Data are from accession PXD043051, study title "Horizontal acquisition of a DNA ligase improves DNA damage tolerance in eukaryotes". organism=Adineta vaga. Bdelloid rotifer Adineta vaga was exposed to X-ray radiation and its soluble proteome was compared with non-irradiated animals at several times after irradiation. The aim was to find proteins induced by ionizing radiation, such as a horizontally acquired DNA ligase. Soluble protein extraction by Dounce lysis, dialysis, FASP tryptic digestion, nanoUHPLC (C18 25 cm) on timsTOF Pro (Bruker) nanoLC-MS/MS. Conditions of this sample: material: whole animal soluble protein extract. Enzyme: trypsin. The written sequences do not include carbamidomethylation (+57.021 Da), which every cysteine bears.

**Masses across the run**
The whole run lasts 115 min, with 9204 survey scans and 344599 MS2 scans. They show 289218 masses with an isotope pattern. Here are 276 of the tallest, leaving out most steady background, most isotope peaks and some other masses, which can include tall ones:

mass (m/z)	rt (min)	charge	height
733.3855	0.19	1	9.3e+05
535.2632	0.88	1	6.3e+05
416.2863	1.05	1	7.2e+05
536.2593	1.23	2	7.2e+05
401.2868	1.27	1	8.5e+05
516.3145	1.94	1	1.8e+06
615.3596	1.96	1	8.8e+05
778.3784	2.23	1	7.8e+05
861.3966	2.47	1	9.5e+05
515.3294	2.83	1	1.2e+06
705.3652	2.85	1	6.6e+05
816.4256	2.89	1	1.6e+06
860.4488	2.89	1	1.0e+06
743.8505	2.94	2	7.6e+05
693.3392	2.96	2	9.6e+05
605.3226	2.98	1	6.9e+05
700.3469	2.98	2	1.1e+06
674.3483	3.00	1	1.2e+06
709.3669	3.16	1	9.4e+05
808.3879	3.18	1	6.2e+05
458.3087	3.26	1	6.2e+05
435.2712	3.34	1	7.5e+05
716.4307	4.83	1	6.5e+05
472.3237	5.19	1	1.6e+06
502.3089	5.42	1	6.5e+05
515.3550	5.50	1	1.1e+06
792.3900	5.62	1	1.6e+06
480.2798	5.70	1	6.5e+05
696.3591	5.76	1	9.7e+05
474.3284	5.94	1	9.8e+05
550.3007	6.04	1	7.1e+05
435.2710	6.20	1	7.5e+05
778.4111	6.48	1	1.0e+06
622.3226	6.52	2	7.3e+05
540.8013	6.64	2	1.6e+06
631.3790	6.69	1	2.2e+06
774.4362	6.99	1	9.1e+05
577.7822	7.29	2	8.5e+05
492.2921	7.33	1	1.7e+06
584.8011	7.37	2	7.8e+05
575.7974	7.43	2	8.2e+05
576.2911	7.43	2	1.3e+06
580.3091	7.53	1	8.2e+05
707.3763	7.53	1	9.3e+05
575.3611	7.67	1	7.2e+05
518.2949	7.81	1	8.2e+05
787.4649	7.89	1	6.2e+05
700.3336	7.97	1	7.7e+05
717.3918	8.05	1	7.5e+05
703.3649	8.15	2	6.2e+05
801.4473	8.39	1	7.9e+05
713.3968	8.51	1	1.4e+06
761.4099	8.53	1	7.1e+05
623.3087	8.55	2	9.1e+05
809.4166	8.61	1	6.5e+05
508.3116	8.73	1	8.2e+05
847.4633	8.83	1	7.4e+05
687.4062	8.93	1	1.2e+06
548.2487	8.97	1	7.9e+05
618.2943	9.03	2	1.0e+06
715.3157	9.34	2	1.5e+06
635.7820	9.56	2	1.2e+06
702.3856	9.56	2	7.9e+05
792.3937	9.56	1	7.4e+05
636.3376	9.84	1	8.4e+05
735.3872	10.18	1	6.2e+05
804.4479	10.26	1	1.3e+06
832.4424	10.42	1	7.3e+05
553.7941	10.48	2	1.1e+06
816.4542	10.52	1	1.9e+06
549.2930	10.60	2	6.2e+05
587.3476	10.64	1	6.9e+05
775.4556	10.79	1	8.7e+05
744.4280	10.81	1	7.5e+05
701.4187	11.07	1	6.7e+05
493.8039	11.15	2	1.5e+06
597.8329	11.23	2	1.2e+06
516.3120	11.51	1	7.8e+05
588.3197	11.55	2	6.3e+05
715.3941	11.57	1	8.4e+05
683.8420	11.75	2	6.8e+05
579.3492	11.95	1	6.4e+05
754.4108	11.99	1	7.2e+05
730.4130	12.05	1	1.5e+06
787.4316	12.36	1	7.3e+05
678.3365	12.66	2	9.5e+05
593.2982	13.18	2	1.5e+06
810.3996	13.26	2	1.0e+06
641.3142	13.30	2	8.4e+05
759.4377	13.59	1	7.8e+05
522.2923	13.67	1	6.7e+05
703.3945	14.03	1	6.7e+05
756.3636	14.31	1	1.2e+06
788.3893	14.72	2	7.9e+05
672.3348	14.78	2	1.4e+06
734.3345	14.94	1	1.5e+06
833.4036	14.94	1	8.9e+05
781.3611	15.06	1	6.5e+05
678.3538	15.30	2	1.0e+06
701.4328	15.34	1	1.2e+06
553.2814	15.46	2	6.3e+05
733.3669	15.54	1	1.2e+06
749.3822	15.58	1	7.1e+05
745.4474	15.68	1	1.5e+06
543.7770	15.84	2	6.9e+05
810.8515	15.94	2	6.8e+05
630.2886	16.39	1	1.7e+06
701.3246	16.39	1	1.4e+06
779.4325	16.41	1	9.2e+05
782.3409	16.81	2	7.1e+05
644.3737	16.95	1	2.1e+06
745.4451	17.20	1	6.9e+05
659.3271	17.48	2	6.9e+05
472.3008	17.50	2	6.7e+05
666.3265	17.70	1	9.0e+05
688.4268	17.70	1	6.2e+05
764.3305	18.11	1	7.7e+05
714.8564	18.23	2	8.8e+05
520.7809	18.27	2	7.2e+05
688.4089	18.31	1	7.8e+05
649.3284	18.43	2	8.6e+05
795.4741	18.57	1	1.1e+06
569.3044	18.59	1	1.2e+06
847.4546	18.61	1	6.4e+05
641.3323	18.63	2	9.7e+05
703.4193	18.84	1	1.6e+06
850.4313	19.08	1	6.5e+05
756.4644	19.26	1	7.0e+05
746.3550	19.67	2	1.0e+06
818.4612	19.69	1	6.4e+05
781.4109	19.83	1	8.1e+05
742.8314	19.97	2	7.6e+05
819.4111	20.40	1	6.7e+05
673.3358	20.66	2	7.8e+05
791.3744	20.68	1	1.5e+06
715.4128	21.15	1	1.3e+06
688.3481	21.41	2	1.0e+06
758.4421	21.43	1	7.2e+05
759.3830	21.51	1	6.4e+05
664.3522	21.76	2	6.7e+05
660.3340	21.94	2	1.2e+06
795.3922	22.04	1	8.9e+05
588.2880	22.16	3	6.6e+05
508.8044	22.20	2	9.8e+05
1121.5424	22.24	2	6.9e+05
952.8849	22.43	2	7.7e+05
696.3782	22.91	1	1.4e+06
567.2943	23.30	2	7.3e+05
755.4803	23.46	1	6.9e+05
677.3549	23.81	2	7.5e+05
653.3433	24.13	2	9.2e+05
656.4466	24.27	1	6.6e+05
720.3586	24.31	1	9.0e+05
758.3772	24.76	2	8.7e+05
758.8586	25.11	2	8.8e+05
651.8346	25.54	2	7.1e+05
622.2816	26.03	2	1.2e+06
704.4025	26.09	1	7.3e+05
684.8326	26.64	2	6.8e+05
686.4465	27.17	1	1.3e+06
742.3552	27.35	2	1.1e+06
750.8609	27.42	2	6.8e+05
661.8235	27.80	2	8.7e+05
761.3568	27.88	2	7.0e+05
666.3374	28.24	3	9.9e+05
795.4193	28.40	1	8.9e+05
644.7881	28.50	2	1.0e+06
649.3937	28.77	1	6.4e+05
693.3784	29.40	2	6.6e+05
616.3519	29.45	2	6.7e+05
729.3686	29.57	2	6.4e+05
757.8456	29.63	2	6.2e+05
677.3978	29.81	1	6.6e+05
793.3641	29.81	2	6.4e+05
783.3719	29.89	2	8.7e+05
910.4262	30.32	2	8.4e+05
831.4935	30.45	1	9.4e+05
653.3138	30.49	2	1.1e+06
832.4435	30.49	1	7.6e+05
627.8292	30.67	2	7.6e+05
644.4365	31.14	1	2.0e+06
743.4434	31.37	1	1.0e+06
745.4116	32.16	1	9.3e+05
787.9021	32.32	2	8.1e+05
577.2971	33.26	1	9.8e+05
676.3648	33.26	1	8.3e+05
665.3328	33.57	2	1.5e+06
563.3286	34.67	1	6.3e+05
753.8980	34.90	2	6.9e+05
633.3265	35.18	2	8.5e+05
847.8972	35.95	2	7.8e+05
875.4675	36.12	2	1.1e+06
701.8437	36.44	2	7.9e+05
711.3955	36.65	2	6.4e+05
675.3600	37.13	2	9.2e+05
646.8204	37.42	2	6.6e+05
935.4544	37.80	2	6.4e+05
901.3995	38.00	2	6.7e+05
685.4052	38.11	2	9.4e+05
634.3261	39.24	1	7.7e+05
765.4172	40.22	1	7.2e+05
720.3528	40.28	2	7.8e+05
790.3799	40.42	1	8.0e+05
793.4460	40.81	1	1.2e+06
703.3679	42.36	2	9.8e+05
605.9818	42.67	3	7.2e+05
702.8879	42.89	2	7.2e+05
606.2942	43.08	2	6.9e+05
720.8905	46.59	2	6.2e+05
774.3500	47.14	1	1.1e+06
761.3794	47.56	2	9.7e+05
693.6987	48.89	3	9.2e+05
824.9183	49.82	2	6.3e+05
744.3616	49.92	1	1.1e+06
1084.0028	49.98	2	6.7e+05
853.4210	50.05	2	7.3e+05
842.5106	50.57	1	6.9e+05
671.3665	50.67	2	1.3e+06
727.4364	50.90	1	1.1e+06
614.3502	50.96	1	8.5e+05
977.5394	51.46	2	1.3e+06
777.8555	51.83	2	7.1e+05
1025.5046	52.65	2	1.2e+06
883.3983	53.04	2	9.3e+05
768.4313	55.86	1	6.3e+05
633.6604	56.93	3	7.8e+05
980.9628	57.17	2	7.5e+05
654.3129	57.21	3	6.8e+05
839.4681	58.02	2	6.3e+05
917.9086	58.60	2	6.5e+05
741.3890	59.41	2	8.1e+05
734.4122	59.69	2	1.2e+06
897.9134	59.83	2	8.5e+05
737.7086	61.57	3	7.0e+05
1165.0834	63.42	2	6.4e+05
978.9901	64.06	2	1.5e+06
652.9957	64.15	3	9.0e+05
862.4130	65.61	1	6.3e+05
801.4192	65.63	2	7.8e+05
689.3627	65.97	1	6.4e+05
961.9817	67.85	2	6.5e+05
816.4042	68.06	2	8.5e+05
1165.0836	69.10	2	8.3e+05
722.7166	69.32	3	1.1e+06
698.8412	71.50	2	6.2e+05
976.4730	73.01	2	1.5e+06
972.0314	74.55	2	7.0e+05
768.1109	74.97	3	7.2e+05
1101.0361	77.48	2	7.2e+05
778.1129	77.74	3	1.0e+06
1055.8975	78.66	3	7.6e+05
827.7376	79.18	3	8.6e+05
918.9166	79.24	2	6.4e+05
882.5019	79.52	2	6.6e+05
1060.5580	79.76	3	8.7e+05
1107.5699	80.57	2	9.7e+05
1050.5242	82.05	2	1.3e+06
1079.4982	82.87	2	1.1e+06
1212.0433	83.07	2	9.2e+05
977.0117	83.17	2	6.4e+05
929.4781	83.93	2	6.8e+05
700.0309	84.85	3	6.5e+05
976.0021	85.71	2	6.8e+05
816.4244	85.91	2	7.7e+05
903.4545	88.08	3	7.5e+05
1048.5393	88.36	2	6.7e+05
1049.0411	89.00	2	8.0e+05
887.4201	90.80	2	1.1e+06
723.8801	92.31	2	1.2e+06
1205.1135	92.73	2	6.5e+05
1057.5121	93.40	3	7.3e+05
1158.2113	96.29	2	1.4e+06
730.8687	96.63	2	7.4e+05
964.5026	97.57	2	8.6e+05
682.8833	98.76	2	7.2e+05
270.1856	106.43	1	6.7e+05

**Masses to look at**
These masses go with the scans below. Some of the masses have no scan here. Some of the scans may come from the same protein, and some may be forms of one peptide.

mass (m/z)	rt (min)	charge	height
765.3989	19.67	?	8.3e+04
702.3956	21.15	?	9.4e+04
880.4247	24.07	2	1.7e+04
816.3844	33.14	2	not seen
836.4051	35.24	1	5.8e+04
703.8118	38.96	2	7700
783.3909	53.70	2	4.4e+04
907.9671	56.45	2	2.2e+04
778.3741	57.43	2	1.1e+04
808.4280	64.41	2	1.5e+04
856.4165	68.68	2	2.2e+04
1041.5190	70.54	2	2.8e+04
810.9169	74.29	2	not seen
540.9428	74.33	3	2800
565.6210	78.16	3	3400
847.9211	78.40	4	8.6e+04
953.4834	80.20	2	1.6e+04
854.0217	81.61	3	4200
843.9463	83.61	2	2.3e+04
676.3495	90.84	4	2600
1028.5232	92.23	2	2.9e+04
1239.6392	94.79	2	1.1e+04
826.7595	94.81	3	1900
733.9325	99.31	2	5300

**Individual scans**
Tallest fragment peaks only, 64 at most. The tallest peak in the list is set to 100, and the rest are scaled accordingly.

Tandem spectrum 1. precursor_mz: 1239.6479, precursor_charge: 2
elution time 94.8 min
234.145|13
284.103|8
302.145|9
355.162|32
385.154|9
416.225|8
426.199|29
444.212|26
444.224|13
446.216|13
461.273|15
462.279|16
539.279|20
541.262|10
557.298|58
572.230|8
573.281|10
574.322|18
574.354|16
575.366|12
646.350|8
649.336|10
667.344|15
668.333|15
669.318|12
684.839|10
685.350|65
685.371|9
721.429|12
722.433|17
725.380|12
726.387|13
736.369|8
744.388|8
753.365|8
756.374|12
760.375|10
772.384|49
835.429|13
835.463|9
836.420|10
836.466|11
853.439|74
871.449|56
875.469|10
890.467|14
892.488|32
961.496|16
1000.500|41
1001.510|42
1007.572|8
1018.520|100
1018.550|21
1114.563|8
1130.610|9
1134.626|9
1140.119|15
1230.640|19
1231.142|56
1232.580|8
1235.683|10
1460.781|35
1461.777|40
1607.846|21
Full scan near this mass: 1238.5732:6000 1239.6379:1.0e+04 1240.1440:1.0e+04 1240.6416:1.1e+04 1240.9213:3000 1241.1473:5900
Rank 1: EATAALQSVFPQTELGNFLNLSK (confident)
Source protein: Cilia- and flagella-associated protein 206 (XAT740_LOCUS48847, A0A816BQ89, Adineta ricciae)
Ion assignments: y2 at 234.145 | y4 at 461.273 | y5 at 574.354 | y6 at 721.429 | y7 at 835.463 | y8 at 892.488 | y10 at 1134.626 | y11 at 1235.683 | y13 at 1460.781 | y14 at 1607.846 | y17(2+) at 961.496 | b5 at 444.212 | b6 at 557.298 | b7 at 685.350 | b8 at 772.384 | b9 at 871.449 | b10 at 1018.520 | y8-NH3 at 875.469 | y21-H2O(2+) at 1130.610 | b4-H2O at 355.162 | b5-H2O at 426.199 | b6-H2O at 539.279 | b7-H2O at 667.344 | b7-NH3 at 668.333 | b9-H2O at 853.439 | b10-H2O at 1000.500 | b10-NH3 at 1001.510 | a8 at 744.388 | p-H2O(2+) at 1230.640 | p-NH3(2+) at 1231.142 | y13 13C at 1461.777

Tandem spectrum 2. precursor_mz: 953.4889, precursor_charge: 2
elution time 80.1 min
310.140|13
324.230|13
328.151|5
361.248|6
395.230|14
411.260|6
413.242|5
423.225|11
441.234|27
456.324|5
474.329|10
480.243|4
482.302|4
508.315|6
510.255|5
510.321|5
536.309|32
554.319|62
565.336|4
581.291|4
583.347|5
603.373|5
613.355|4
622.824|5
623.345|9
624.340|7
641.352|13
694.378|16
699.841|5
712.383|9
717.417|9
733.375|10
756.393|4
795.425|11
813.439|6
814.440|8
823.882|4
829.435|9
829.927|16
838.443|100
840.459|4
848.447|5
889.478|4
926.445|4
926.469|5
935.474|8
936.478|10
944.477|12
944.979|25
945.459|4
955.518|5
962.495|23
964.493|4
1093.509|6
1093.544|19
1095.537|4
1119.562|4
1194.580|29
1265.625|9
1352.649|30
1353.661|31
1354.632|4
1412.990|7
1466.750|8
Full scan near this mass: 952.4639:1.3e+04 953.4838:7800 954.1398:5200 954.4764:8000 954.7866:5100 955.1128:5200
Rank 1: ETPLLSATMNMNELTLK (confident)
Source protein: Programmed cell death protein 10 dimerisation domain-containing protein (EDS130_LOCUS27499, A0A814ZDX9, Adineta ricciae)
Ion assignments: y3 at 361.248 | y4 at 474.329 | y5 at 603.373 | y6 at 717.417 | y7 at 848.447 | y8 at 962.495 | y9 at 1093.544 | y10 at 1194.580 | y11 at 1265.625 | y12 at 1352.649 | y13(2+) at 733.375 | y15(2+) at 838.443 | b3 at 328.151 | b4 at 441.234 | b5 at 554.319 | b6 at 641.352 | b7 at 712.383 | b8 at 813.439 | b9 at 944.477 | y4-H2O at 456.324 | y8-NH3 at 945.459 | y15-H2O(2+) at 829.435 | y15-NH3(2+) at 829.927 | b3-H2O at 310.140 | b4-H2O at 423.225 | b5-H2O at 536.309 | b6-H2O at 623.345 | b7-H2O at 694.378 | b8-H2O at 795.425 | b9-H2O at 926.469 | a4 at 413.242 | a6 at 613.355 | p-NH3(2+) at 944.979 | PLL internal at 324.230 | PLLS internal at 411.260 | PLLSAT internal at 583.347 | y12 13C at 1353.661

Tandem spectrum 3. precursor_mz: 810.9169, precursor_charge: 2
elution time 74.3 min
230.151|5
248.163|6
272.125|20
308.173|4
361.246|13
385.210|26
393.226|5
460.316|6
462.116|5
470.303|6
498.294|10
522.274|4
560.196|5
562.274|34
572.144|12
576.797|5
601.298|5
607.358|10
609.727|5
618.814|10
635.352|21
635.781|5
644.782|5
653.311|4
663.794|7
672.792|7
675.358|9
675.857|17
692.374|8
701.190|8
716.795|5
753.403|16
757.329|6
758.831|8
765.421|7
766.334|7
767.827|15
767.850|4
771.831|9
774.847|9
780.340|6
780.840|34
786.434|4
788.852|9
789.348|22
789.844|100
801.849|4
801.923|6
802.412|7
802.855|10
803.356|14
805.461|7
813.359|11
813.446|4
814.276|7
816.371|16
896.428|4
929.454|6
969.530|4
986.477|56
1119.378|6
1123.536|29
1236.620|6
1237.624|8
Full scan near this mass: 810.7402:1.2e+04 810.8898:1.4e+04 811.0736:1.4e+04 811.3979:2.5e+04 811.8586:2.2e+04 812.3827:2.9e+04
Rank 1: DGVILHGLYMEAFR (confident)
Source protein: AAA+ ATPase domain-containing protein (EDS130_LOCUS13316, A0A814K4U0, Adineta ricciae)
Ion assignments: y3 at 393.226 | y4 at 522.274 | y5 at 653.311 | y6 at 816.371 | y7 at 929.454 | y8 at 986.477 | y9 at 1123.536 | y9(2+) at 562.274 | y10 at 1236.620 | y10(2+) at 618.814 | y11(2+) at 675.358 | y13(2+) at 753.403 | b3 at 272.125 | b4 at 385.210 | b5 at 498.294 | b6 at 635.352 | b7 at 692.374 | b8 at 805.461 | a6 at 607.358 | p-NH3(2+) at 802.412 | LHG internal at 308.173 | y10 13C at 1237.624

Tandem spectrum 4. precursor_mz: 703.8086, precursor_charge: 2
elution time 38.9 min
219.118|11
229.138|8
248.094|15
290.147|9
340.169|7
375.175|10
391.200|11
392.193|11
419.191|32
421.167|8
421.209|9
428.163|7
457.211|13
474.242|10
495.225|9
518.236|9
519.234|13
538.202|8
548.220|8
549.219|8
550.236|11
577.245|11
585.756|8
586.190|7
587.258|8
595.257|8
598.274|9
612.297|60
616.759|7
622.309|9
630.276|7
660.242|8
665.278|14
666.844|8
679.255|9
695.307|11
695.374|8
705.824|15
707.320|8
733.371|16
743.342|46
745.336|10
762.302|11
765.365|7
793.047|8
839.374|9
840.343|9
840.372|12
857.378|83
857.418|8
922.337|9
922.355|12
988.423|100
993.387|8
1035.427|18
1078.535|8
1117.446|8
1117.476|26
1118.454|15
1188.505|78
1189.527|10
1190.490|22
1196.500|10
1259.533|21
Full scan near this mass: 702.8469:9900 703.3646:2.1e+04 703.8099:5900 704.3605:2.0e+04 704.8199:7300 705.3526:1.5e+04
Rank 1: FAAEMNMTNSYK (confident)
Source protein: AAA+ ATPase domain-containing protein (EDS130_LOCUS13316, A0A814K4U0, Adineta ricciae)
Ion assignments: y5 at 612.297 | y6 at 743.342 | y7 at 857.378 | y8 at 988.423 | y9 at 1117.476 | y10 at 1188.505 | y11 at 1259.533 | y11(2+) at 630.276 | b3 at 290.147 | b4 at 419.191 | b5 at 550.236 | y7-H2O at 839.374 | y7-NH3 at 840.343 | y10-H2O(2+) at 585.756 | b9-NH3 at 993.387 | a4 at 391.200 | p-NH3(2+) at 695.307

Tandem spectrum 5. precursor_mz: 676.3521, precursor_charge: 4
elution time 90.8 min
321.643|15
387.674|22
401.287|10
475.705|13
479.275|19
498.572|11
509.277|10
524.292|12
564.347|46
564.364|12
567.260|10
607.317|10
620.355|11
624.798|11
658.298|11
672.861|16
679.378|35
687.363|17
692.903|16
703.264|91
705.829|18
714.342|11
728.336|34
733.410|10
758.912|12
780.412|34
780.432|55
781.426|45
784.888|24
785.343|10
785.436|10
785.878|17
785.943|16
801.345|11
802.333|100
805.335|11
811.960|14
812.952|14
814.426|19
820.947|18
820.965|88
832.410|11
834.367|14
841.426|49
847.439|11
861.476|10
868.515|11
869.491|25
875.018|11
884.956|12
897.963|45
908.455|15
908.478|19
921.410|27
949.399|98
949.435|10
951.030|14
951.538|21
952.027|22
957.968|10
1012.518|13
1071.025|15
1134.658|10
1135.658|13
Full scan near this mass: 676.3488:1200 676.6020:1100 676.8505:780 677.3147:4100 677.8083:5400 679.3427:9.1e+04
Rank 1: DSNRDDVFIAANHLLIQTDYLLR (confident)
Source protein: Programmed cell death protein 10 dimerisation domain-containing protein (EDS130_LOCUS27499, A0A814ZDX9, Adineta ricciae)
Ion assignments: y3 at 401.287 | y4 at 564.347 | y5 at 679.378 | y6 at 780.432 | y7 at 908.478 | y9 at 1134.658 | y11(2+) at 692.903 | y13(2+) at 785.436 | y14(2+) at 820.965 | y16(2+) at 951.030 | b6 at 703.264 | b7 at 802.333 | b8 at 949.399 | b10(2+) at 567.260 | b13(2+) at 728.336 | b14(2+) at 784.888 | b15(2+) at 841.426 | b16(2+) at 897.963 | b18(2+) at 1012.518 | y14-H2O(2+) at 811.960 | b15-H2O(2+) at 832.410 | a8 at 921.410 | y13(2+) 13C at 785.943 | y16(2+) 13C at 951.538 | y9 13C at 1135.658

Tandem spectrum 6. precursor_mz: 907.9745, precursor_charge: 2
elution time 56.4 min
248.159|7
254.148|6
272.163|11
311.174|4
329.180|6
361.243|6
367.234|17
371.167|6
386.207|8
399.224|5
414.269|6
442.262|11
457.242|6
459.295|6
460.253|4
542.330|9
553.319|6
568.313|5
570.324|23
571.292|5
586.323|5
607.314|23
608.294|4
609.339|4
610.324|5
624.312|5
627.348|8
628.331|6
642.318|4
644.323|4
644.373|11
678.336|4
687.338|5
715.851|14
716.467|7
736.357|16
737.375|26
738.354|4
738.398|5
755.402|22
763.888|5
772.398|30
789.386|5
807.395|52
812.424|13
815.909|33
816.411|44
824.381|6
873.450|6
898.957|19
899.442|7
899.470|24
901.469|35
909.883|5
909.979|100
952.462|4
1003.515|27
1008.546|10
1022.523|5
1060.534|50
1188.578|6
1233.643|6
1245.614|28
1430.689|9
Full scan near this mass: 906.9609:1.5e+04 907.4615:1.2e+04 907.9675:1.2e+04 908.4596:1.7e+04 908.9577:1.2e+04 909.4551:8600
Rank 1: AISLGQGQGPVAEDMITK (confident)
Source protein: AAA+ ATPase domain-containing protein (EDS130_LOCUS13316, A0A814K4U0, Adineta ricciae)
Ion assignments: y2 at 248.159 | y3 at 361.243 | y5 at 607.314 | y6 at 736.357 | y7 at 807.395 | y9 at 1003.515 | y10 at 1060.534 | y11 at 1188.578 | y12 at 1245.614 | y13(2+) at 687.338 | y14 at 1430.689 | y14(2+) at 715.851 | y15(2+) at 772.398 | y16(2+) at 815.909 | b3 at 272.163 | b5 at 442.262 | b6 at 570.324 | b7 at 627.348 | b8 at 755.402 | b9 at 812.424 | b11 at 1008.546 | y7-H2O at 789.386 | y13-H2O(2+) at 678.336 | y15-NH3(2+) at 763.888 | b3-H2O at 254.148 | b4-H2O at 367.234 | b7-H2O at 609.339 | b7-NH3 at 610.324 | a5 at 414.269 | a6 at 542.330 | p-H2O(2+) at 898.957 | p-NH3(2+) at 899.470 | GQGQ internal at 371.167 | y16(2+) 13C at 816.411

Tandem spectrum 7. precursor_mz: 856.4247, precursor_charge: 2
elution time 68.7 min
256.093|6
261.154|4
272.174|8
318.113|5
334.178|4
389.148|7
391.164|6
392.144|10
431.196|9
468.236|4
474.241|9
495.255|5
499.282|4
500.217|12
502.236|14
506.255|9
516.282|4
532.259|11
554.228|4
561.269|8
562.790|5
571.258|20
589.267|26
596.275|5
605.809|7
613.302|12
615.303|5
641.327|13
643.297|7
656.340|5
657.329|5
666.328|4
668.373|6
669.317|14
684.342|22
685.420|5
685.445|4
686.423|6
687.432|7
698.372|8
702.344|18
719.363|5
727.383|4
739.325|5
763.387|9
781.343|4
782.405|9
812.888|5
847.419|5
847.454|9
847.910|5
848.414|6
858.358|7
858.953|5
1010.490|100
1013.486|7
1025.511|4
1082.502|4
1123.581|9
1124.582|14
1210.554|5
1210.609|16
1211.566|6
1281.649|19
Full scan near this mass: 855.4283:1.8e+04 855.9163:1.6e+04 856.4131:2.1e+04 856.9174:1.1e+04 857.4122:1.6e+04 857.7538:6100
Rank 1: GEMIASLPMLHMEPR (confident)
Source protein: AAA+ ATPase domain-containing protein (EDS130_LOCUS13316, A0A814K4U0, Adineta ricciae)
Ion assignments: y2 at 272.174 | y4 at 532.259 | y5 at 669.317 | y6 at 782.405 | y8 at 1010.490 | y9 at 1123.581 | y10 at 1210.609 | y10(2+) at 605.809 | y11 at 1281.649 | y11(2+) at 641.327 | y13(2+) at 763.387 | b3 at 318.113 | b4 at 431.196 | b5 at 502.236 | b6 at 589.267 | b7 at 702.344 | b6-H2O at 571.258 | b7-H2O at 684.342 | b10-H2O at 1025.511 | a5 at 474.241 | a6 at 561.269 | p-H2O(2+) at 847.419 | p-NH3(2+) at 847.910 | PMLHME internal at 739.325 | p-NH3(2+) 13C at 848.414

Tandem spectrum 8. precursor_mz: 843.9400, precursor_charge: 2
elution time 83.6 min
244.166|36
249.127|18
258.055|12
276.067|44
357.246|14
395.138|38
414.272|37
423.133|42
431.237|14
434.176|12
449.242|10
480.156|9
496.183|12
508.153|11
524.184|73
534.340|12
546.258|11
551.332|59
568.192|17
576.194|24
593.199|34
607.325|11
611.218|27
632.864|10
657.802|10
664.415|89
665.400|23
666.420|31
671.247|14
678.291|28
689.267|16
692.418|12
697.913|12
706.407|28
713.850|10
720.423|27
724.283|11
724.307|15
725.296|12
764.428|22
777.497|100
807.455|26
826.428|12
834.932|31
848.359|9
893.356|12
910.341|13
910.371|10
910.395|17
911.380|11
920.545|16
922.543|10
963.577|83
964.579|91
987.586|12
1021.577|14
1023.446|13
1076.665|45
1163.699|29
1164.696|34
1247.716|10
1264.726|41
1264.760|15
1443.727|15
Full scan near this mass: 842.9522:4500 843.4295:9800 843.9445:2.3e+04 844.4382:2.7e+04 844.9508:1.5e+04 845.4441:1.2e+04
Rank 1: CDFTSLWIIHGLPK (confident)
Source protein: AAA+ ATPase domain-containing protein (EDS130_LOCUS13316, A0A814K4U0, Adineta ricciae)
Ion assignments: y2 at 244.166 | y3 at 357.246 | y4 at 414.272 | y5 at 551.332 | y6 at 664.415 | y7 at 777.497 | y8 at 963.577 | y9 at 1076.665 | y10 at 1163.699 | y11 at 1264.726 | y11(2+) at 632.864 | y12(2+) at 706.407 | b2 at 276.067 | b3 at 423.133 | b4 at 524.184 | b5 at 611.218 | b6 at 724.307 | b7 at 910.371 | b8 at 1023.446 | b12 at 1443.727 | y11-NH3 at 1247.716 | b2-H2O at 258.055 | b5-H2O at 593.199 | a3 at 395.138 | a4 at 496.183 | p-H2O(2+) at 834.932 | FTSL internal at 449.242 | b7 13C at 911.380 | y8 13C at 964.579 | y10 13C at 1164.696

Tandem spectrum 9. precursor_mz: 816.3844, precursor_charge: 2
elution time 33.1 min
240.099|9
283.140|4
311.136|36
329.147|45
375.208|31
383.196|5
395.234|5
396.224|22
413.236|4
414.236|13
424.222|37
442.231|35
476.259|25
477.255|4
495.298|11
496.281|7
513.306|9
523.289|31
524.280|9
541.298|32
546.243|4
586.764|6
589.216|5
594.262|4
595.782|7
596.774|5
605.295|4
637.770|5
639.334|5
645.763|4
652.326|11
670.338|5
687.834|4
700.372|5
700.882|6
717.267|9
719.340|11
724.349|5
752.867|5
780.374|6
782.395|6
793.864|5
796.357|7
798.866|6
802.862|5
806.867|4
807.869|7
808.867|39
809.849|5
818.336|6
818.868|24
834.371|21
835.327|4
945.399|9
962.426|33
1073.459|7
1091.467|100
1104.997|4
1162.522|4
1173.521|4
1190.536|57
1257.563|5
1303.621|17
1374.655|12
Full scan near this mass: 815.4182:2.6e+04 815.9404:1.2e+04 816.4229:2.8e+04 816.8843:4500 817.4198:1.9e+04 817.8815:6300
Rank 1: EQALVEQENDTPMK (confident)
Source protein: Ubiquitin carboxyl-terminal hydrolase MINDY (EDS130_LOCUS35025, A0A815JPS3, Adineta ricciae)
Ion assignments: y3 at 375.208 | y4 at 476.259 | y7 at 834.371 | y8 at 962.426 | y9 at 1091.467 | y9(2+) at 546.243 | y10 at 1190.536 | y10(2+) at 595.782 | y11 at 1303.621 | y11(2+) at 652.326 | y12 at 1374.655 | y12(2+) at 687.834 | b3 at 329.147 | b4 at 442.231 | b5 at 541.298 | b6 at 670.338 | b11 at 1257.563 | y8-NH3 at 945.399 | y9-H2O at 1073.459 | y10-NH3 at 1173.521 | y10-H2O(2+) at 586.764 | b2-H2O at 240.099 | b3-H2O at 311.136 | b4-H2O at 424.222 | b5-H2O at 523.289 | b5-NH3 at 524.280 | a4 at 414.236 | a5 at 513.306 | p-NH3(2+) at 807.869

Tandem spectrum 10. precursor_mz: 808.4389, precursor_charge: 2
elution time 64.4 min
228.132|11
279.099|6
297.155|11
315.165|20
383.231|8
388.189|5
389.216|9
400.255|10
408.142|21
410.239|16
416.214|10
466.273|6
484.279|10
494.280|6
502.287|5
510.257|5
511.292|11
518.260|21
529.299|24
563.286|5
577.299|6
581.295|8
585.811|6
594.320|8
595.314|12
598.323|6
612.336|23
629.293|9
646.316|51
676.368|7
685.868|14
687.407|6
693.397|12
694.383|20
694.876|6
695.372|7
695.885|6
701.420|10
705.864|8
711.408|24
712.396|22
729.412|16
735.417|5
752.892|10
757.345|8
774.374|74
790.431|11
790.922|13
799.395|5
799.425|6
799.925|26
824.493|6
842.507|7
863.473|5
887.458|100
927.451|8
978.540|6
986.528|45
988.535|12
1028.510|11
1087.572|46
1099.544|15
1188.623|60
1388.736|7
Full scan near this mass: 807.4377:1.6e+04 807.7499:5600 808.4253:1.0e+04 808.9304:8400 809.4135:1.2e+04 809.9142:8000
Rank 1: LNSLTTVLQQEVDR (confident)
Source protein: AAA+ ATPase domain-containing protein (EDS130_LOCUS13316, A0A814K4U0, Adineta ricciae)
Ion assignments: y3 at 389.216 | y4 at 518.260 | y5 at 646.316 | y6 at 774.374 | y7 at 887.458 | y8 at 986.528 | y9 at 1087.572 | y10 at 1188.623 | y12 at 1388.736 | y12(2+) at 694.876 | b2 at 228.132 | b3 at 315.165 | b5 at 529.299 | b7 at 729.412 | b8 at 842.507 | y5-NH3 at 629.293 | y6-NH3 at 757.345 | y10-H2O(2+) at 585.811 | y12-H2O(2+) at 685.868 | b3-H2O at 297.155 | b4-H2O at 410.239 | b5-H2O at 511.292 | b6-H2O at 612.336 | b7-H2O at 711.408 | b7-NH3 at 712.396 | b8-H2O at 824.493 | a7 at 701.420 | p-H2O(2+) at 799.425 | p-NH3(2+) at 799.925 | NSLT internal at 416.214 | y12(2+) 13C at 695.372

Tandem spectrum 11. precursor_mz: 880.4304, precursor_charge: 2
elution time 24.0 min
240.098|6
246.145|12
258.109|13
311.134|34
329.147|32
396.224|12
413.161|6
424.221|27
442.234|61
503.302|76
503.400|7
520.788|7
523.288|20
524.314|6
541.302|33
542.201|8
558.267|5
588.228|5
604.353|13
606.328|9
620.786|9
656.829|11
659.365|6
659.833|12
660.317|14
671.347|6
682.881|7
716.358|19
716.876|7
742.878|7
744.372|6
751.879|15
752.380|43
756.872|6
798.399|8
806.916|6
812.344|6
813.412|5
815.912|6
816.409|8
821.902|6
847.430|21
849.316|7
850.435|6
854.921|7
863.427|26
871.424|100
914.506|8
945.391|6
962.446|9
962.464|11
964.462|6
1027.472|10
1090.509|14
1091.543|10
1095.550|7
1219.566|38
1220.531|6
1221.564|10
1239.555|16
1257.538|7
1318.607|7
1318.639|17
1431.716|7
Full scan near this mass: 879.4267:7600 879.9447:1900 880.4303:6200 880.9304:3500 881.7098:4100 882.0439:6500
Relative to scan 9, this peptide measures about 128.09 Da heavier. Recurring here: scan 9's b3, b4, b5 and b11. Shifted by that mass: scan 9's y3 to 503.302 (y4 here), y4 to 604.353 (y5 here), y7 to 962.464 (y8 here), y8 to 1090.509 (y9 here), y9 to 1219.566 (y10 here).
Rank 1: EQALVEQENDTPMKK (confident)
Source protein: Ubiquitin carboxyl-terminal hydrolase MINDY (EDS130_LOCUS35025, A0A815JPS3, Adineta ricciae)
Ion assignments: y4 at 503.302 | y5 at 604.353 | y8 at 962.464 | y9 at 1090.509 | y10 at 1219.566 | y11 at 1318.639 | y12 at 1431.716 | y12(2+) at 716.358 | y13(2+) at 751.879 | y14(2+) at 815.912 | b2 at 258.109 | b3 at 329.147 | b4 at 442.234 | b5 at 541.302 | b7 at 798.399 | b11 at 1257.538 | y13-H2O(2+) at 742.878 | y14-H2O(2+) at 806.916 | b2-H2O at 240.098 | b3-H2O at 311.134 | b4-H2O at 424.221 | b5-H2O at 523.288 | b11-H2O at 1239.555 | p-H2O(2+) at 871.424 | y14(2+) 13C at 816.409

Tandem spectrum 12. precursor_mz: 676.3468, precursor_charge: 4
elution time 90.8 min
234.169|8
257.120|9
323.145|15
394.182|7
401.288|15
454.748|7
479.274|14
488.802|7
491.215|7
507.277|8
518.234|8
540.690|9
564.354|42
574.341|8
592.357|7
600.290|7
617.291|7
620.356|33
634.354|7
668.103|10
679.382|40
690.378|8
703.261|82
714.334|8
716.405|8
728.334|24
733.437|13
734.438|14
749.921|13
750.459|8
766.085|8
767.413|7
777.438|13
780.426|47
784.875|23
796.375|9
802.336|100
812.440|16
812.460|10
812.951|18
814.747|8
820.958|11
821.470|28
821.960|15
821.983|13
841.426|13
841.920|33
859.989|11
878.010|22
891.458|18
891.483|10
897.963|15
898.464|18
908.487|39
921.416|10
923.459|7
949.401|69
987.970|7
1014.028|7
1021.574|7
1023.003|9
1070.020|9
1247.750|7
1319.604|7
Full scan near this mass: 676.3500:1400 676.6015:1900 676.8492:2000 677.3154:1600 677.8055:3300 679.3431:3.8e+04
The same precursor as scan 5 and at about the same time. Shared peaks include that scan's b15(2+), b16(2+), y3, y4, y5, y6, y7 and y14(2+).
Rank 1: DSNRDDVFIAANHLLIQTDYLLR (probable)
Source protein: Programmed cell death protein 10 dimerisation domain-containing protein (EDS130_LOCUS27499, A0A814ZDX9, Adineta ricciae)
Ion assignments: y3 at 401.288 | y4 at 564.354 | y5 at 679.382 | y6 at 780.426 | y7 at 908.487 | y7(2+) at 454.748 | y8 at 1021.574 | y10 at 1247.750 | y12(2+) at 749.921 | y14(2+) at 820.958 | y16(3+) at 634.354 | b6 at 703.261 | b7 at 802.336 | b8 at 949.401 | b13(2+) at 728.334 | b14(2+) at 784.875 | b15(2+) at 841.426 | b16(2+) at 897.963 | b19(2+) at 1070.020 | y7-NH3 at 891.458 | y14-NH3(2+) at 812.440 | ANH internal at 323.145 | AANH internal at 394.182 | b16(2+) 13C at 898.464

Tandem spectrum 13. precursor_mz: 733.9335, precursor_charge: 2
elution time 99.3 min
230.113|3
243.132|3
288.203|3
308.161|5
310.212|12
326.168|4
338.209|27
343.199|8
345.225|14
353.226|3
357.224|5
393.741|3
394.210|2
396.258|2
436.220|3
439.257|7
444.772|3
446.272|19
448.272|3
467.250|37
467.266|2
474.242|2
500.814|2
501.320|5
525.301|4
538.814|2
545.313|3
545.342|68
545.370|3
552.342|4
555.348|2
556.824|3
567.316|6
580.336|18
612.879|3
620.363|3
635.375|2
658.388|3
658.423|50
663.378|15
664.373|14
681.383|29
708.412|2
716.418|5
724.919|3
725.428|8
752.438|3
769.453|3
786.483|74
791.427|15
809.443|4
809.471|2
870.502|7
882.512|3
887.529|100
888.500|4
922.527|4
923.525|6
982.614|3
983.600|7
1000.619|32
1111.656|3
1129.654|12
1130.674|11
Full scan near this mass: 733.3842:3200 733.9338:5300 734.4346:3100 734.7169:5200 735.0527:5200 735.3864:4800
Rank 1: [-17.0265]-QLIELTQIVTGIR (confident)
Source protein: Cilia- and flagella-associated protein 206 (XAT740_LOCUS48847, A0A816BQ89, Adineta ricciae)
Ion assignments: y2 at 288.203 | y3 at 345.225 | y4 at 446.272 | y5 at 545.342 | y6 at 658.423 | y7 at 786.483 | y7(2+) at 393.741 | y8 at 887.529 | y9 at 1000.619 | y9(2+) at 500.814 | y10 at 1129.654 | b3 at 338.209 | b4 at 467.250 | b5 at 580.336 | b6 at 681.383 | b7 at 809.443 | b8 at 922.527 | y7-NH3 at 769.453 | y8-NH3 at 870.502 | y9-H2O at 982.614 | y9-NH3 at 983.600 | y10-H2O at 1111.656 | y10-NH3(2+) at 556.824 | y11-H2O(2+) at 612.879 | b6-H2O at 663.378 | b7-H2O at 791.427 | a3 at 310.212 | a4 at 439.257 | a5 at 552.342 | p-H2O(2+) at 724.919 | p-NH3(2+) at 725.428 | TQ internal at 230.113 | LTQ internal at 343.199

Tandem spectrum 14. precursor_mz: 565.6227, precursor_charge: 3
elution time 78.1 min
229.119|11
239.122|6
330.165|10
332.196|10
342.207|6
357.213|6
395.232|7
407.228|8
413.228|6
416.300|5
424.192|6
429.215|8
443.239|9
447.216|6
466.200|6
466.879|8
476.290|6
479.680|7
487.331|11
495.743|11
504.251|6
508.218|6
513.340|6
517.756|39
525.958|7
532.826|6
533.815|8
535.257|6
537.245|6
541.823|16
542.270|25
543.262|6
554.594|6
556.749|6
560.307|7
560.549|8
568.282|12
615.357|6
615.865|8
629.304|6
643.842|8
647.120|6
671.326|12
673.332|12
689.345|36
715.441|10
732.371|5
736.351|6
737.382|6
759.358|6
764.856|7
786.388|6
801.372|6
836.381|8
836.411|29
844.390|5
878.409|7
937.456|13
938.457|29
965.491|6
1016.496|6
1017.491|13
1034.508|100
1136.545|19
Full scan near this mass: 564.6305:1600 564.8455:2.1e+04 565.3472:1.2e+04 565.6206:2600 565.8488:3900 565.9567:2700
Rank 1: AFIDITPTFFETHR (confident)
Source protein: AAA+ ATPase domain-containing protein (EDS130_LOCUS13316, A0A814K4U0, Adineta ricciae)
Ion assignments: y3 at 413.228 | y4 at 542.270 | y5 at 689.345 | y6 at 836.411 | y7 at 937.456 | y8 at 1034.508 | y8(2+) at 517.756 | y9(2+) at 568.282 | b3 at 332.196 | b4 at 447.216 | b5 at 560.307 | y5-H2O at 671.326 | y8-H2O at 1016.496 | y8-NH3 at 1017.491 | y11-H2O(2+) at 673.332 | b4-H2O at 429.215 | ID internal at 229.119 | DIT internal at 330.165

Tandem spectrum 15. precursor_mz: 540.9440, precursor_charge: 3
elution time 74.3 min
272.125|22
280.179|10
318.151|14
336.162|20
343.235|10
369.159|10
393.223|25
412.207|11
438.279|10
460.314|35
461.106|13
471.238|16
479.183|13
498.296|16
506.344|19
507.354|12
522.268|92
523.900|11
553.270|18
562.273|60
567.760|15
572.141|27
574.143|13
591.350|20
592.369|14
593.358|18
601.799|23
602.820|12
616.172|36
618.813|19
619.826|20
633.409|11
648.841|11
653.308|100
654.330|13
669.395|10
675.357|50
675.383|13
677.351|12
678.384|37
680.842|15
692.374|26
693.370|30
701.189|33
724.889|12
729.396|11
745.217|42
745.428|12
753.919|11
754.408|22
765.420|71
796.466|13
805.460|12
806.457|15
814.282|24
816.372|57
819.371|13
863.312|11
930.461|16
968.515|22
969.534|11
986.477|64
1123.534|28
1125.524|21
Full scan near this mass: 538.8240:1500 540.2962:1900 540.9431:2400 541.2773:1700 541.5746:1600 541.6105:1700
Same neutral mass as scan 3, at another charge and at about the same time. The peaks in common include scan 3's y4, y5, y6, y8, y9, y9(2+), y10(2+) and y11(2+).
Rank 1: DGVILHGLYMEAFR (confident)
Source protein: AAA+ ATPase domain-containing protein (EDS130_LOCUS13316, A0A814K4U0, Adineta ricciae)
Ion assignments: y3 at 393.223 | y4 at 522.268 | y5 at 653.308 | y6 at 816.372 | y8 at 986.477 | y9 at 1123.534 | y9(2+) at 562.273 | y10(2+) at 618.813 | y11(2+) at 675.357 | y12(2+) at 724.889 | b3 at 272.125 | b5 at 498.296 | b7 at 692.374 | b8 at 805.460 | b9 at 968.515 | y5-H2O(2+) at 318.151 | y9-H2O(2+) at 553.270 | HGLY internal at 471.238

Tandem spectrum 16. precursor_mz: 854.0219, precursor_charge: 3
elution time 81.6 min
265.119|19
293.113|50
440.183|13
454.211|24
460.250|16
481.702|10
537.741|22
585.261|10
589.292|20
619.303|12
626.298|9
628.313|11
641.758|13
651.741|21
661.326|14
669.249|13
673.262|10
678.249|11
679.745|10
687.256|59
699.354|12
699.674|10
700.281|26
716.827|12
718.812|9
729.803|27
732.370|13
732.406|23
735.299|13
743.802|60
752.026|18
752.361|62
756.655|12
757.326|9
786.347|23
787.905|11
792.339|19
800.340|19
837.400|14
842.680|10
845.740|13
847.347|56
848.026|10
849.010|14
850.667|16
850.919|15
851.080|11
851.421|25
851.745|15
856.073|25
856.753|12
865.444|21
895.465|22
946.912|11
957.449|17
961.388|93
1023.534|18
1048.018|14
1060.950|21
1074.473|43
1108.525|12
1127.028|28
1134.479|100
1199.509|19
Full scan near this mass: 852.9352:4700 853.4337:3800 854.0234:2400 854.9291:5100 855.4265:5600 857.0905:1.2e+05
Rank 1: YEFNDSDRDCALLNFDMFCK (confident)
Source protein: AAA+ ATPase domain-containing protein (EDS130_LOCUS13316, A0A814K4U0, Adineta ricciae)
Ion assignments: y3 at 454.211 | y5 at 700.281 | y6 at 847.347 | y7 at 961.388 | y8 at 1074.473 | y8(2+) at 537.741 | y17(2+) at 1060.950 | y18(2+) at 1134.479 | y18(3+) at 756.655 | b2 at 293.113 | b3 at 440.183 | b5 at 669.249 | b10(2+) at 651.741 | b11(2+) at 687.256 | b12(2+) at 743.802 | b13(2+) at 800.340 | b11-H2O(2+) at 678.249 | a2 at 265.119 | p-H2O(3+) at 848.026

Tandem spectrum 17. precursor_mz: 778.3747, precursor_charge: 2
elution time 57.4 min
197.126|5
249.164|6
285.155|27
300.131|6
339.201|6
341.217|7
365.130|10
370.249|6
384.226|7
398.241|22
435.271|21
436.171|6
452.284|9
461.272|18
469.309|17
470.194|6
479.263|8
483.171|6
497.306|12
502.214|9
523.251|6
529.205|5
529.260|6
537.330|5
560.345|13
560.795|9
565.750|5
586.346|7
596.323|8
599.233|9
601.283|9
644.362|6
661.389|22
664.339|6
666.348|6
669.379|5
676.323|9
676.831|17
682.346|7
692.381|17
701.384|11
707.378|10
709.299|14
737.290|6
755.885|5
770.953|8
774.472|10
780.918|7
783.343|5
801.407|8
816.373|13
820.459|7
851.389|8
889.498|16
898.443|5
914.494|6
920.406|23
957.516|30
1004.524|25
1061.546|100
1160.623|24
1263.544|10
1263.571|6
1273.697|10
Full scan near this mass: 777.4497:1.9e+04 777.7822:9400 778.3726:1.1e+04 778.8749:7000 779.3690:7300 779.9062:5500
Rank 1: GFCAYHLALNDFK (confident)
Source protein: Cilia- and flagella-associated protein 206 (XAT740_LOCUS48847, A0A816BQ89, Adineta ricciae)
Ion assignments: y4 at 523.251 | y6 at 707.378 | y7 at 820.459 | y8 at 957.516 | y8(2+) at 479.263 | y9(2+) at 560.795 | y10(2+) at 596.323 | y11(2+) at 676.323 | b3 at 365.130 | b4 at 436.171 | b5 at 599.233 | b8 at 920.406 | b10-NH3(2+) at 565.750

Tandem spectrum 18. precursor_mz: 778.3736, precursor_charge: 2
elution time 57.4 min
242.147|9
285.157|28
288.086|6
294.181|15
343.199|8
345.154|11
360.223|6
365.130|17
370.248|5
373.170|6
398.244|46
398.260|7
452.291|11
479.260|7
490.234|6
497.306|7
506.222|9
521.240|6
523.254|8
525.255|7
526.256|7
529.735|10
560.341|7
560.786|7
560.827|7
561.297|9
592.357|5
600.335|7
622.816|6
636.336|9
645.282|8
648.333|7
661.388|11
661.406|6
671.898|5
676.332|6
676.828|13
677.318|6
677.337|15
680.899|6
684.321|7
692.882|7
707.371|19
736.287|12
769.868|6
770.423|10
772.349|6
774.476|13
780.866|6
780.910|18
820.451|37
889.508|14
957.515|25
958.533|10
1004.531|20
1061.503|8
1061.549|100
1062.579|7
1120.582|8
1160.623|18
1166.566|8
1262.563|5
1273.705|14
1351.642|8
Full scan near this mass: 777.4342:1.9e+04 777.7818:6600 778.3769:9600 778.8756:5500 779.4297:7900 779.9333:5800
Same precursor as scan 17 and at about the same time. Recurring here: scan 17's b3, y4, y6, y7, y8, y8(2+), y9(2+) and y11(2+).
Rank 1: GFCAYHLALNDFK (confident)
Source protein: Cilia- and flagella-associated protein 206 (XAT740_LOCUS48847, A0A816BQ89, Adineta ricciae)
Ion assignments: y2 at 294.181 | y4 at 523.254 | y5 at 636.336 | y6 at 707.371 | y7 at 820.451 | y8 at 957.515 | y8(2+) at 479.260 | y9 at 1120.582 | y9(2+) at 560.786 | y11 at 1351.642 | y11(2+) at 676.332 | b3 at 365.130 | b6 at 736.287 | b11 at 1262.563 | y4-NH3 at 506.222 | p-NH3(2+) at 769.868

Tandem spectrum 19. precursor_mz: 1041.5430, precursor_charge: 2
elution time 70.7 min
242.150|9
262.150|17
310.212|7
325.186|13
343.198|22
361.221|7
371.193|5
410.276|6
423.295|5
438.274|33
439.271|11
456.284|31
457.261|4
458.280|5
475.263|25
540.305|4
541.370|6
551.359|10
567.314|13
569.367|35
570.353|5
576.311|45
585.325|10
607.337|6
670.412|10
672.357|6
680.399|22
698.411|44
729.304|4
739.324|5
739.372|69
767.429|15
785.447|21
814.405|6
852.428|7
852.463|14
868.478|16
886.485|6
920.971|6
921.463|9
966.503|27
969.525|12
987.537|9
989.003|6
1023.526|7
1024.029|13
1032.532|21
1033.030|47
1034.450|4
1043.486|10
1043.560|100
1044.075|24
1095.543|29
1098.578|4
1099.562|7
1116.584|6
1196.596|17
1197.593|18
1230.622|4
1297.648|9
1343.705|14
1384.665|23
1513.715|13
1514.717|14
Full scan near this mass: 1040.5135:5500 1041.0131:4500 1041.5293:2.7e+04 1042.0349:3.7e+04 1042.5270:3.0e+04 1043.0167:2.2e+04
Rank 1: none found

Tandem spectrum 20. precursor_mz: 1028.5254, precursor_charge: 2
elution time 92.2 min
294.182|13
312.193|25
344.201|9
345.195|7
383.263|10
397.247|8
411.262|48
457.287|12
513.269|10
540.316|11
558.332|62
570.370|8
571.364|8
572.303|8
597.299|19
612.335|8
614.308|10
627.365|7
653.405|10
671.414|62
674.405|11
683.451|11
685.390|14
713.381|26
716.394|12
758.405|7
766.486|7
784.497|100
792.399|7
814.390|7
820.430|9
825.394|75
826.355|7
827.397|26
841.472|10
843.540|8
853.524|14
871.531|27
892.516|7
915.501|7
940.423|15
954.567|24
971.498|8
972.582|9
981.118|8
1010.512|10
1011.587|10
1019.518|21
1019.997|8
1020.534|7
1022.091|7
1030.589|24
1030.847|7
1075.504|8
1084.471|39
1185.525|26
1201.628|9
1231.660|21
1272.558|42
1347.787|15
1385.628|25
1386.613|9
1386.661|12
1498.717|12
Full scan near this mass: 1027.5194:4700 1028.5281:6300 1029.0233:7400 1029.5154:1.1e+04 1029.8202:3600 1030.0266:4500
Rank 1: TPLVFILSTGSDPMSSFTR (confident)
Source protein: AAA+ ATPase domain-containing protein (EDS130_LOCUS13316, A0A814K4U0, Adineta ricciae)
Ion assignments: y5 at 597.299 | y7 at 825.394 | y8 at 940.423 | y10 at 1084.471 | y11 at 1185.525 | y12 at 1272.558 | y13 at 1385.628 | y14 at 1498.717 | b3 at 312.193 | b4 at 411.262 | b5 at 558.332 | b6 at 671.414 | b7 at 784.497 | b8 at 871.531 | b9 at 972.582 | b12 at 1231.660 | y15-H2O(2+) at 814.390 | b3-H2O at 294.182 | b5-H2O at 540.316 | b6-H2O at 653.405 | b7-H2O at 766.486 | b8-H2O at 853.524 | b9-H2O at 954.567 | b10-H2O at 1011.587 | a8 at 843.540 | p-H2O(2+) at 1019.518 | PLVFI internal at 570.370 | PLVFIL internal at 683.451

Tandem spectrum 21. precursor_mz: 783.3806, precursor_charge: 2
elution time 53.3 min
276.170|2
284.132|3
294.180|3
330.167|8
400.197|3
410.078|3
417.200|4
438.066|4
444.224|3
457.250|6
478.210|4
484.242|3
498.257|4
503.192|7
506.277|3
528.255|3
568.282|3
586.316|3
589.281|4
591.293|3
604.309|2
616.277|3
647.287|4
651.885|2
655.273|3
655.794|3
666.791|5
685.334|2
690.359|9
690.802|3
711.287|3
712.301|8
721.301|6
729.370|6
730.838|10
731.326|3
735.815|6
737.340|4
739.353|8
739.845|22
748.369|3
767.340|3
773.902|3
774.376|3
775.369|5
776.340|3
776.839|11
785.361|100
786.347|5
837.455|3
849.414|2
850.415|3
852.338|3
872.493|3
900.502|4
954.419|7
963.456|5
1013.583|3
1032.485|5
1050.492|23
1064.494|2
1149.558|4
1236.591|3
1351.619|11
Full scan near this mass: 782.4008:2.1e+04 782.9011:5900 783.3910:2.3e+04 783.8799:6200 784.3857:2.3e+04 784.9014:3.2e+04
Rank 1: TLDSVSNTYQYFK (confident)
Source protein: Programmed cell death protein 10 dimerisation domain-containing protein (EDS130_LOCUS27499, A0A814ZDX9, Adineta ricciae)
Ion assignments: y2 at 294.180 | y3 at 457.250 | y5 at 748.369 | y6 at 849.414 | y7 at 963.456 | y8 at 1050.492 | y9 at 1149.558 | y10 at 1236.591 | y11 at 1351.619 | b3 at 330.167 | b4 at 417.200 | y2-H2O at 276.170 | y4-NH3 at 568.282 | y8-H2O at 1032.485 | b5-H2O at 498.257 | p-H2O(2+) at 774.376

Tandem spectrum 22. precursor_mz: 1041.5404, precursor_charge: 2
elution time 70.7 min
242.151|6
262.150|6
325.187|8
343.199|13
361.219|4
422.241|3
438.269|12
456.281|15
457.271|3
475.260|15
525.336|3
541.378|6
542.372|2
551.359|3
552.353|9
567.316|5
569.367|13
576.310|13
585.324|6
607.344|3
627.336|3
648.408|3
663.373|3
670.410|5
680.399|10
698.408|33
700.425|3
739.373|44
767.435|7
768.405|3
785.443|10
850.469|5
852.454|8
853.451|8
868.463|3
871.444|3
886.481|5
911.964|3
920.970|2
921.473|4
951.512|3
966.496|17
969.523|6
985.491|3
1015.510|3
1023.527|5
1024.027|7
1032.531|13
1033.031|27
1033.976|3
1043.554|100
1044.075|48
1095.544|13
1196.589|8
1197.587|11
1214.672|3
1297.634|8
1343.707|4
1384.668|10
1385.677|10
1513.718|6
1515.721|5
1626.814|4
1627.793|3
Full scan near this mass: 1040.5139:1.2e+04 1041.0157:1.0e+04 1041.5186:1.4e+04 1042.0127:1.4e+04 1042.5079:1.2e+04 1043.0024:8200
Rank 1: unidentified

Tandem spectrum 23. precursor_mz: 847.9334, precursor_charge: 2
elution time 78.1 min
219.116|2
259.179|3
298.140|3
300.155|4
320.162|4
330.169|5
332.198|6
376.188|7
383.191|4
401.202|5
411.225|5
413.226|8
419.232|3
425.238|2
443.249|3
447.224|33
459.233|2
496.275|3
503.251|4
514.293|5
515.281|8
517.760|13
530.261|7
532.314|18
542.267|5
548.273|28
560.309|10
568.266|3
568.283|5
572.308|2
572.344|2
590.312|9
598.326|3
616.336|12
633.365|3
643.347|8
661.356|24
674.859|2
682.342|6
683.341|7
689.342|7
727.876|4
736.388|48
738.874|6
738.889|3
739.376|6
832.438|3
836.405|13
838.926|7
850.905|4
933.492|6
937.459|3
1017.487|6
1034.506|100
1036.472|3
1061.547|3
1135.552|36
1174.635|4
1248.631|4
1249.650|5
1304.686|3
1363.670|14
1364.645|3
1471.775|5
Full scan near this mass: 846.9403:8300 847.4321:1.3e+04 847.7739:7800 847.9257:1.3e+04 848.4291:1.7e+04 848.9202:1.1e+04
Same neutral mass as scan 14, at another charge and at about the same time. Recurring here: that scan's y3, y4, y5, y6, y7, y8, y8(2+) and y9(2+).
Rank 1: AFIDITPTFFETHR (confident)
Source protein: AAA+ ATPase domain-containing protein (EDS130_LOCUS13316, A0A814K4U0, Adineta ricciae)
Ion assignments: y3 at 413.226 | y4 at 542.267 | y5 at 689.342 | y6 at 836.405 | y7 at 937.459 | y8 at 1034.506 | y8(2+) at 517.760 | y9 at 1135.552 | y9(2+) at 568.283 | y10 at 1248.631 | y11 at 1363.670 | y11(2+) at 682.342 | y12(2+) at 738.874 | b2 at 219.116 | b3 at 332.198 | b4 at 447.224 | b5 at 560.309 | b6 at 661.356 | y8-NH3 at 1017.487 | b6-H2O at 643.347 | a4 at 419.232 | a5 at 532.314 | a6 at 633.365 | p-H2O(2+) at 838.926 | TPT internal at 300.155 | DIT internal at 330.169 | FID internal at 376.188 | IDIT internal at 443.249 | y12(2+) 13C at 739.376

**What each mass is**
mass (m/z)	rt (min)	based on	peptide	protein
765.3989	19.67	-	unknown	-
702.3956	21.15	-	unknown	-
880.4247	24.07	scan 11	EQALVEQENDTPMKK	Ubiquitin carboxyl-terminal hydrolase MINDY (A0A815JPS3)
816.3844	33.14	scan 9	EQALVEQENDTPMK	Ubiquitin carboxyl-terminal hydrolase MINDY (A0A815JPS3)
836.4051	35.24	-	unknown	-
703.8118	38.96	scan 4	FAAEMNMTNSYK	AAA+ ATPase domain-containing protein (A0A814K4U0)
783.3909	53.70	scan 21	TLDSVSNTYQYFK	Programmed cell death protein 10 dimerisation domain-containing protein (A0A814ZDX9)
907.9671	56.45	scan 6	AISLGQGQGPVAEDMITK	AAA+ ATPase domain-containing protein (A0A814K4U0)
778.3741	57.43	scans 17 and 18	GFCAYHLALNDFK	Cilia- and flagella-associated protein 206 (A0A816BQ89)
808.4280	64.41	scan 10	LNSLTTVLQQEVDR	AAA+ ATPase domain-containing protein (A0A814K4U0)
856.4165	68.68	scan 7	GEMIASLPMLHMEPR	AAA+ ATPase domain-containing protein (A0A814K4U0)
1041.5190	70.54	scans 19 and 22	unknown	-
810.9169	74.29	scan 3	DGVILHGLYMEAFR	AAA+ ATPase domain-containing protein (A0A814K4U0)
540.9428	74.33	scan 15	DGVILHGLYMEAFR	AAA+ ATPase domain-containing protein (A0A814K4U0)
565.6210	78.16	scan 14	AFIDITPTFFETHR	AAA+ ATPase domain-containing protein (A0A814K4U0)
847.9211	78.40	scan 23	AFIDITPTFFETHR	AAA+ ATPase domain-containing protein (A0A814K4U0)
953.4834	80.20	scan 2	ETPLLSATMNMNELTLK	Programmed cell death protein 10 dimerisation domain-containing protein (A0A814ZDX9)
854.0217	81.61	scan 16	YEFNDSDRDCALLNFDMFCK	AAA+ ATPase domain-containing protein (A0A814K4U0)
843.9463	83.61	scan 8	CDFTSLWIIHGLPK	AAA+ ATPase domain-containing protein (A0A814K4U0)
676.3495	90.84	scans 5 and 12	DSNRDDVFIAANHLLIQTDYLLR	Programmed cell death protein 10 dimerisation domain-containing protein (A0A814ZDX9)
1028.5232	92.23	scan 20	TPLVFILSTGSDPMSSFTR	AAA+ ATPase domain-containing protein (A0A814K4U0)
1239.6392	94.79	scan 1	EATAALQSVFPQTELGNFLNLSK	Cilia- and flagella-associated protein 206 (A0A816BQ89)
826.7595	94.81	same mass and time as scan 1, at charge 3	EATAALQSVFPQTELGNFLNLSK	Cilia- and flagella-associated protein 206 (A0A816BQ89)
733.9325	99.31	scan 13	[-17.0265]-QLIELTQIVTGIR	Cilia- and flagella-associated protein 206 (A0A816BQ89)

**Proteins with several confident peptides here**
- Scans 1, 13, 17 and 18: 3 peptides of Cilia- and flagella-associated protein 206 (XAT740_LOCUS48847, A0A816BQ89, Adineta ricciae). These scans cover residues 159-181, 187-199 and 425-437 of its 631 residues.
- Scans 2, 5, 12 and 21: 3 peptides of Programmed cell death protein 10 dimerisation domain-containing protein (EDS130_LOCUS27499, A0A814ZDX9, Adineta ricciae). These scans cover residues 70-86, 148-160 and 192-214 of its 276 residues.
- Scans 3, 4, 6, 7, 8, 10, 14, 15, 16, 20 and 23: 9 peptides of AAA+ ATPase domain-containing protein (EDS130_LOCUS13316, A0A814K4U0, Adineta ricciae). These scans cover residues 3525-3573, 3652-3665, 3699-3718, 3876-3889, 3956-3969, 4041-4054 and 4068-4082 of its 4143 residues.
- Scans 9 and 11: 2 peptides of Ubiquitin carboxyl-terminal hydrolase MINDY (EDS130_LOCUS35025, A0A815JPS3, Adineta ricciae). These scans cover residues 276-290 of its 452 residues.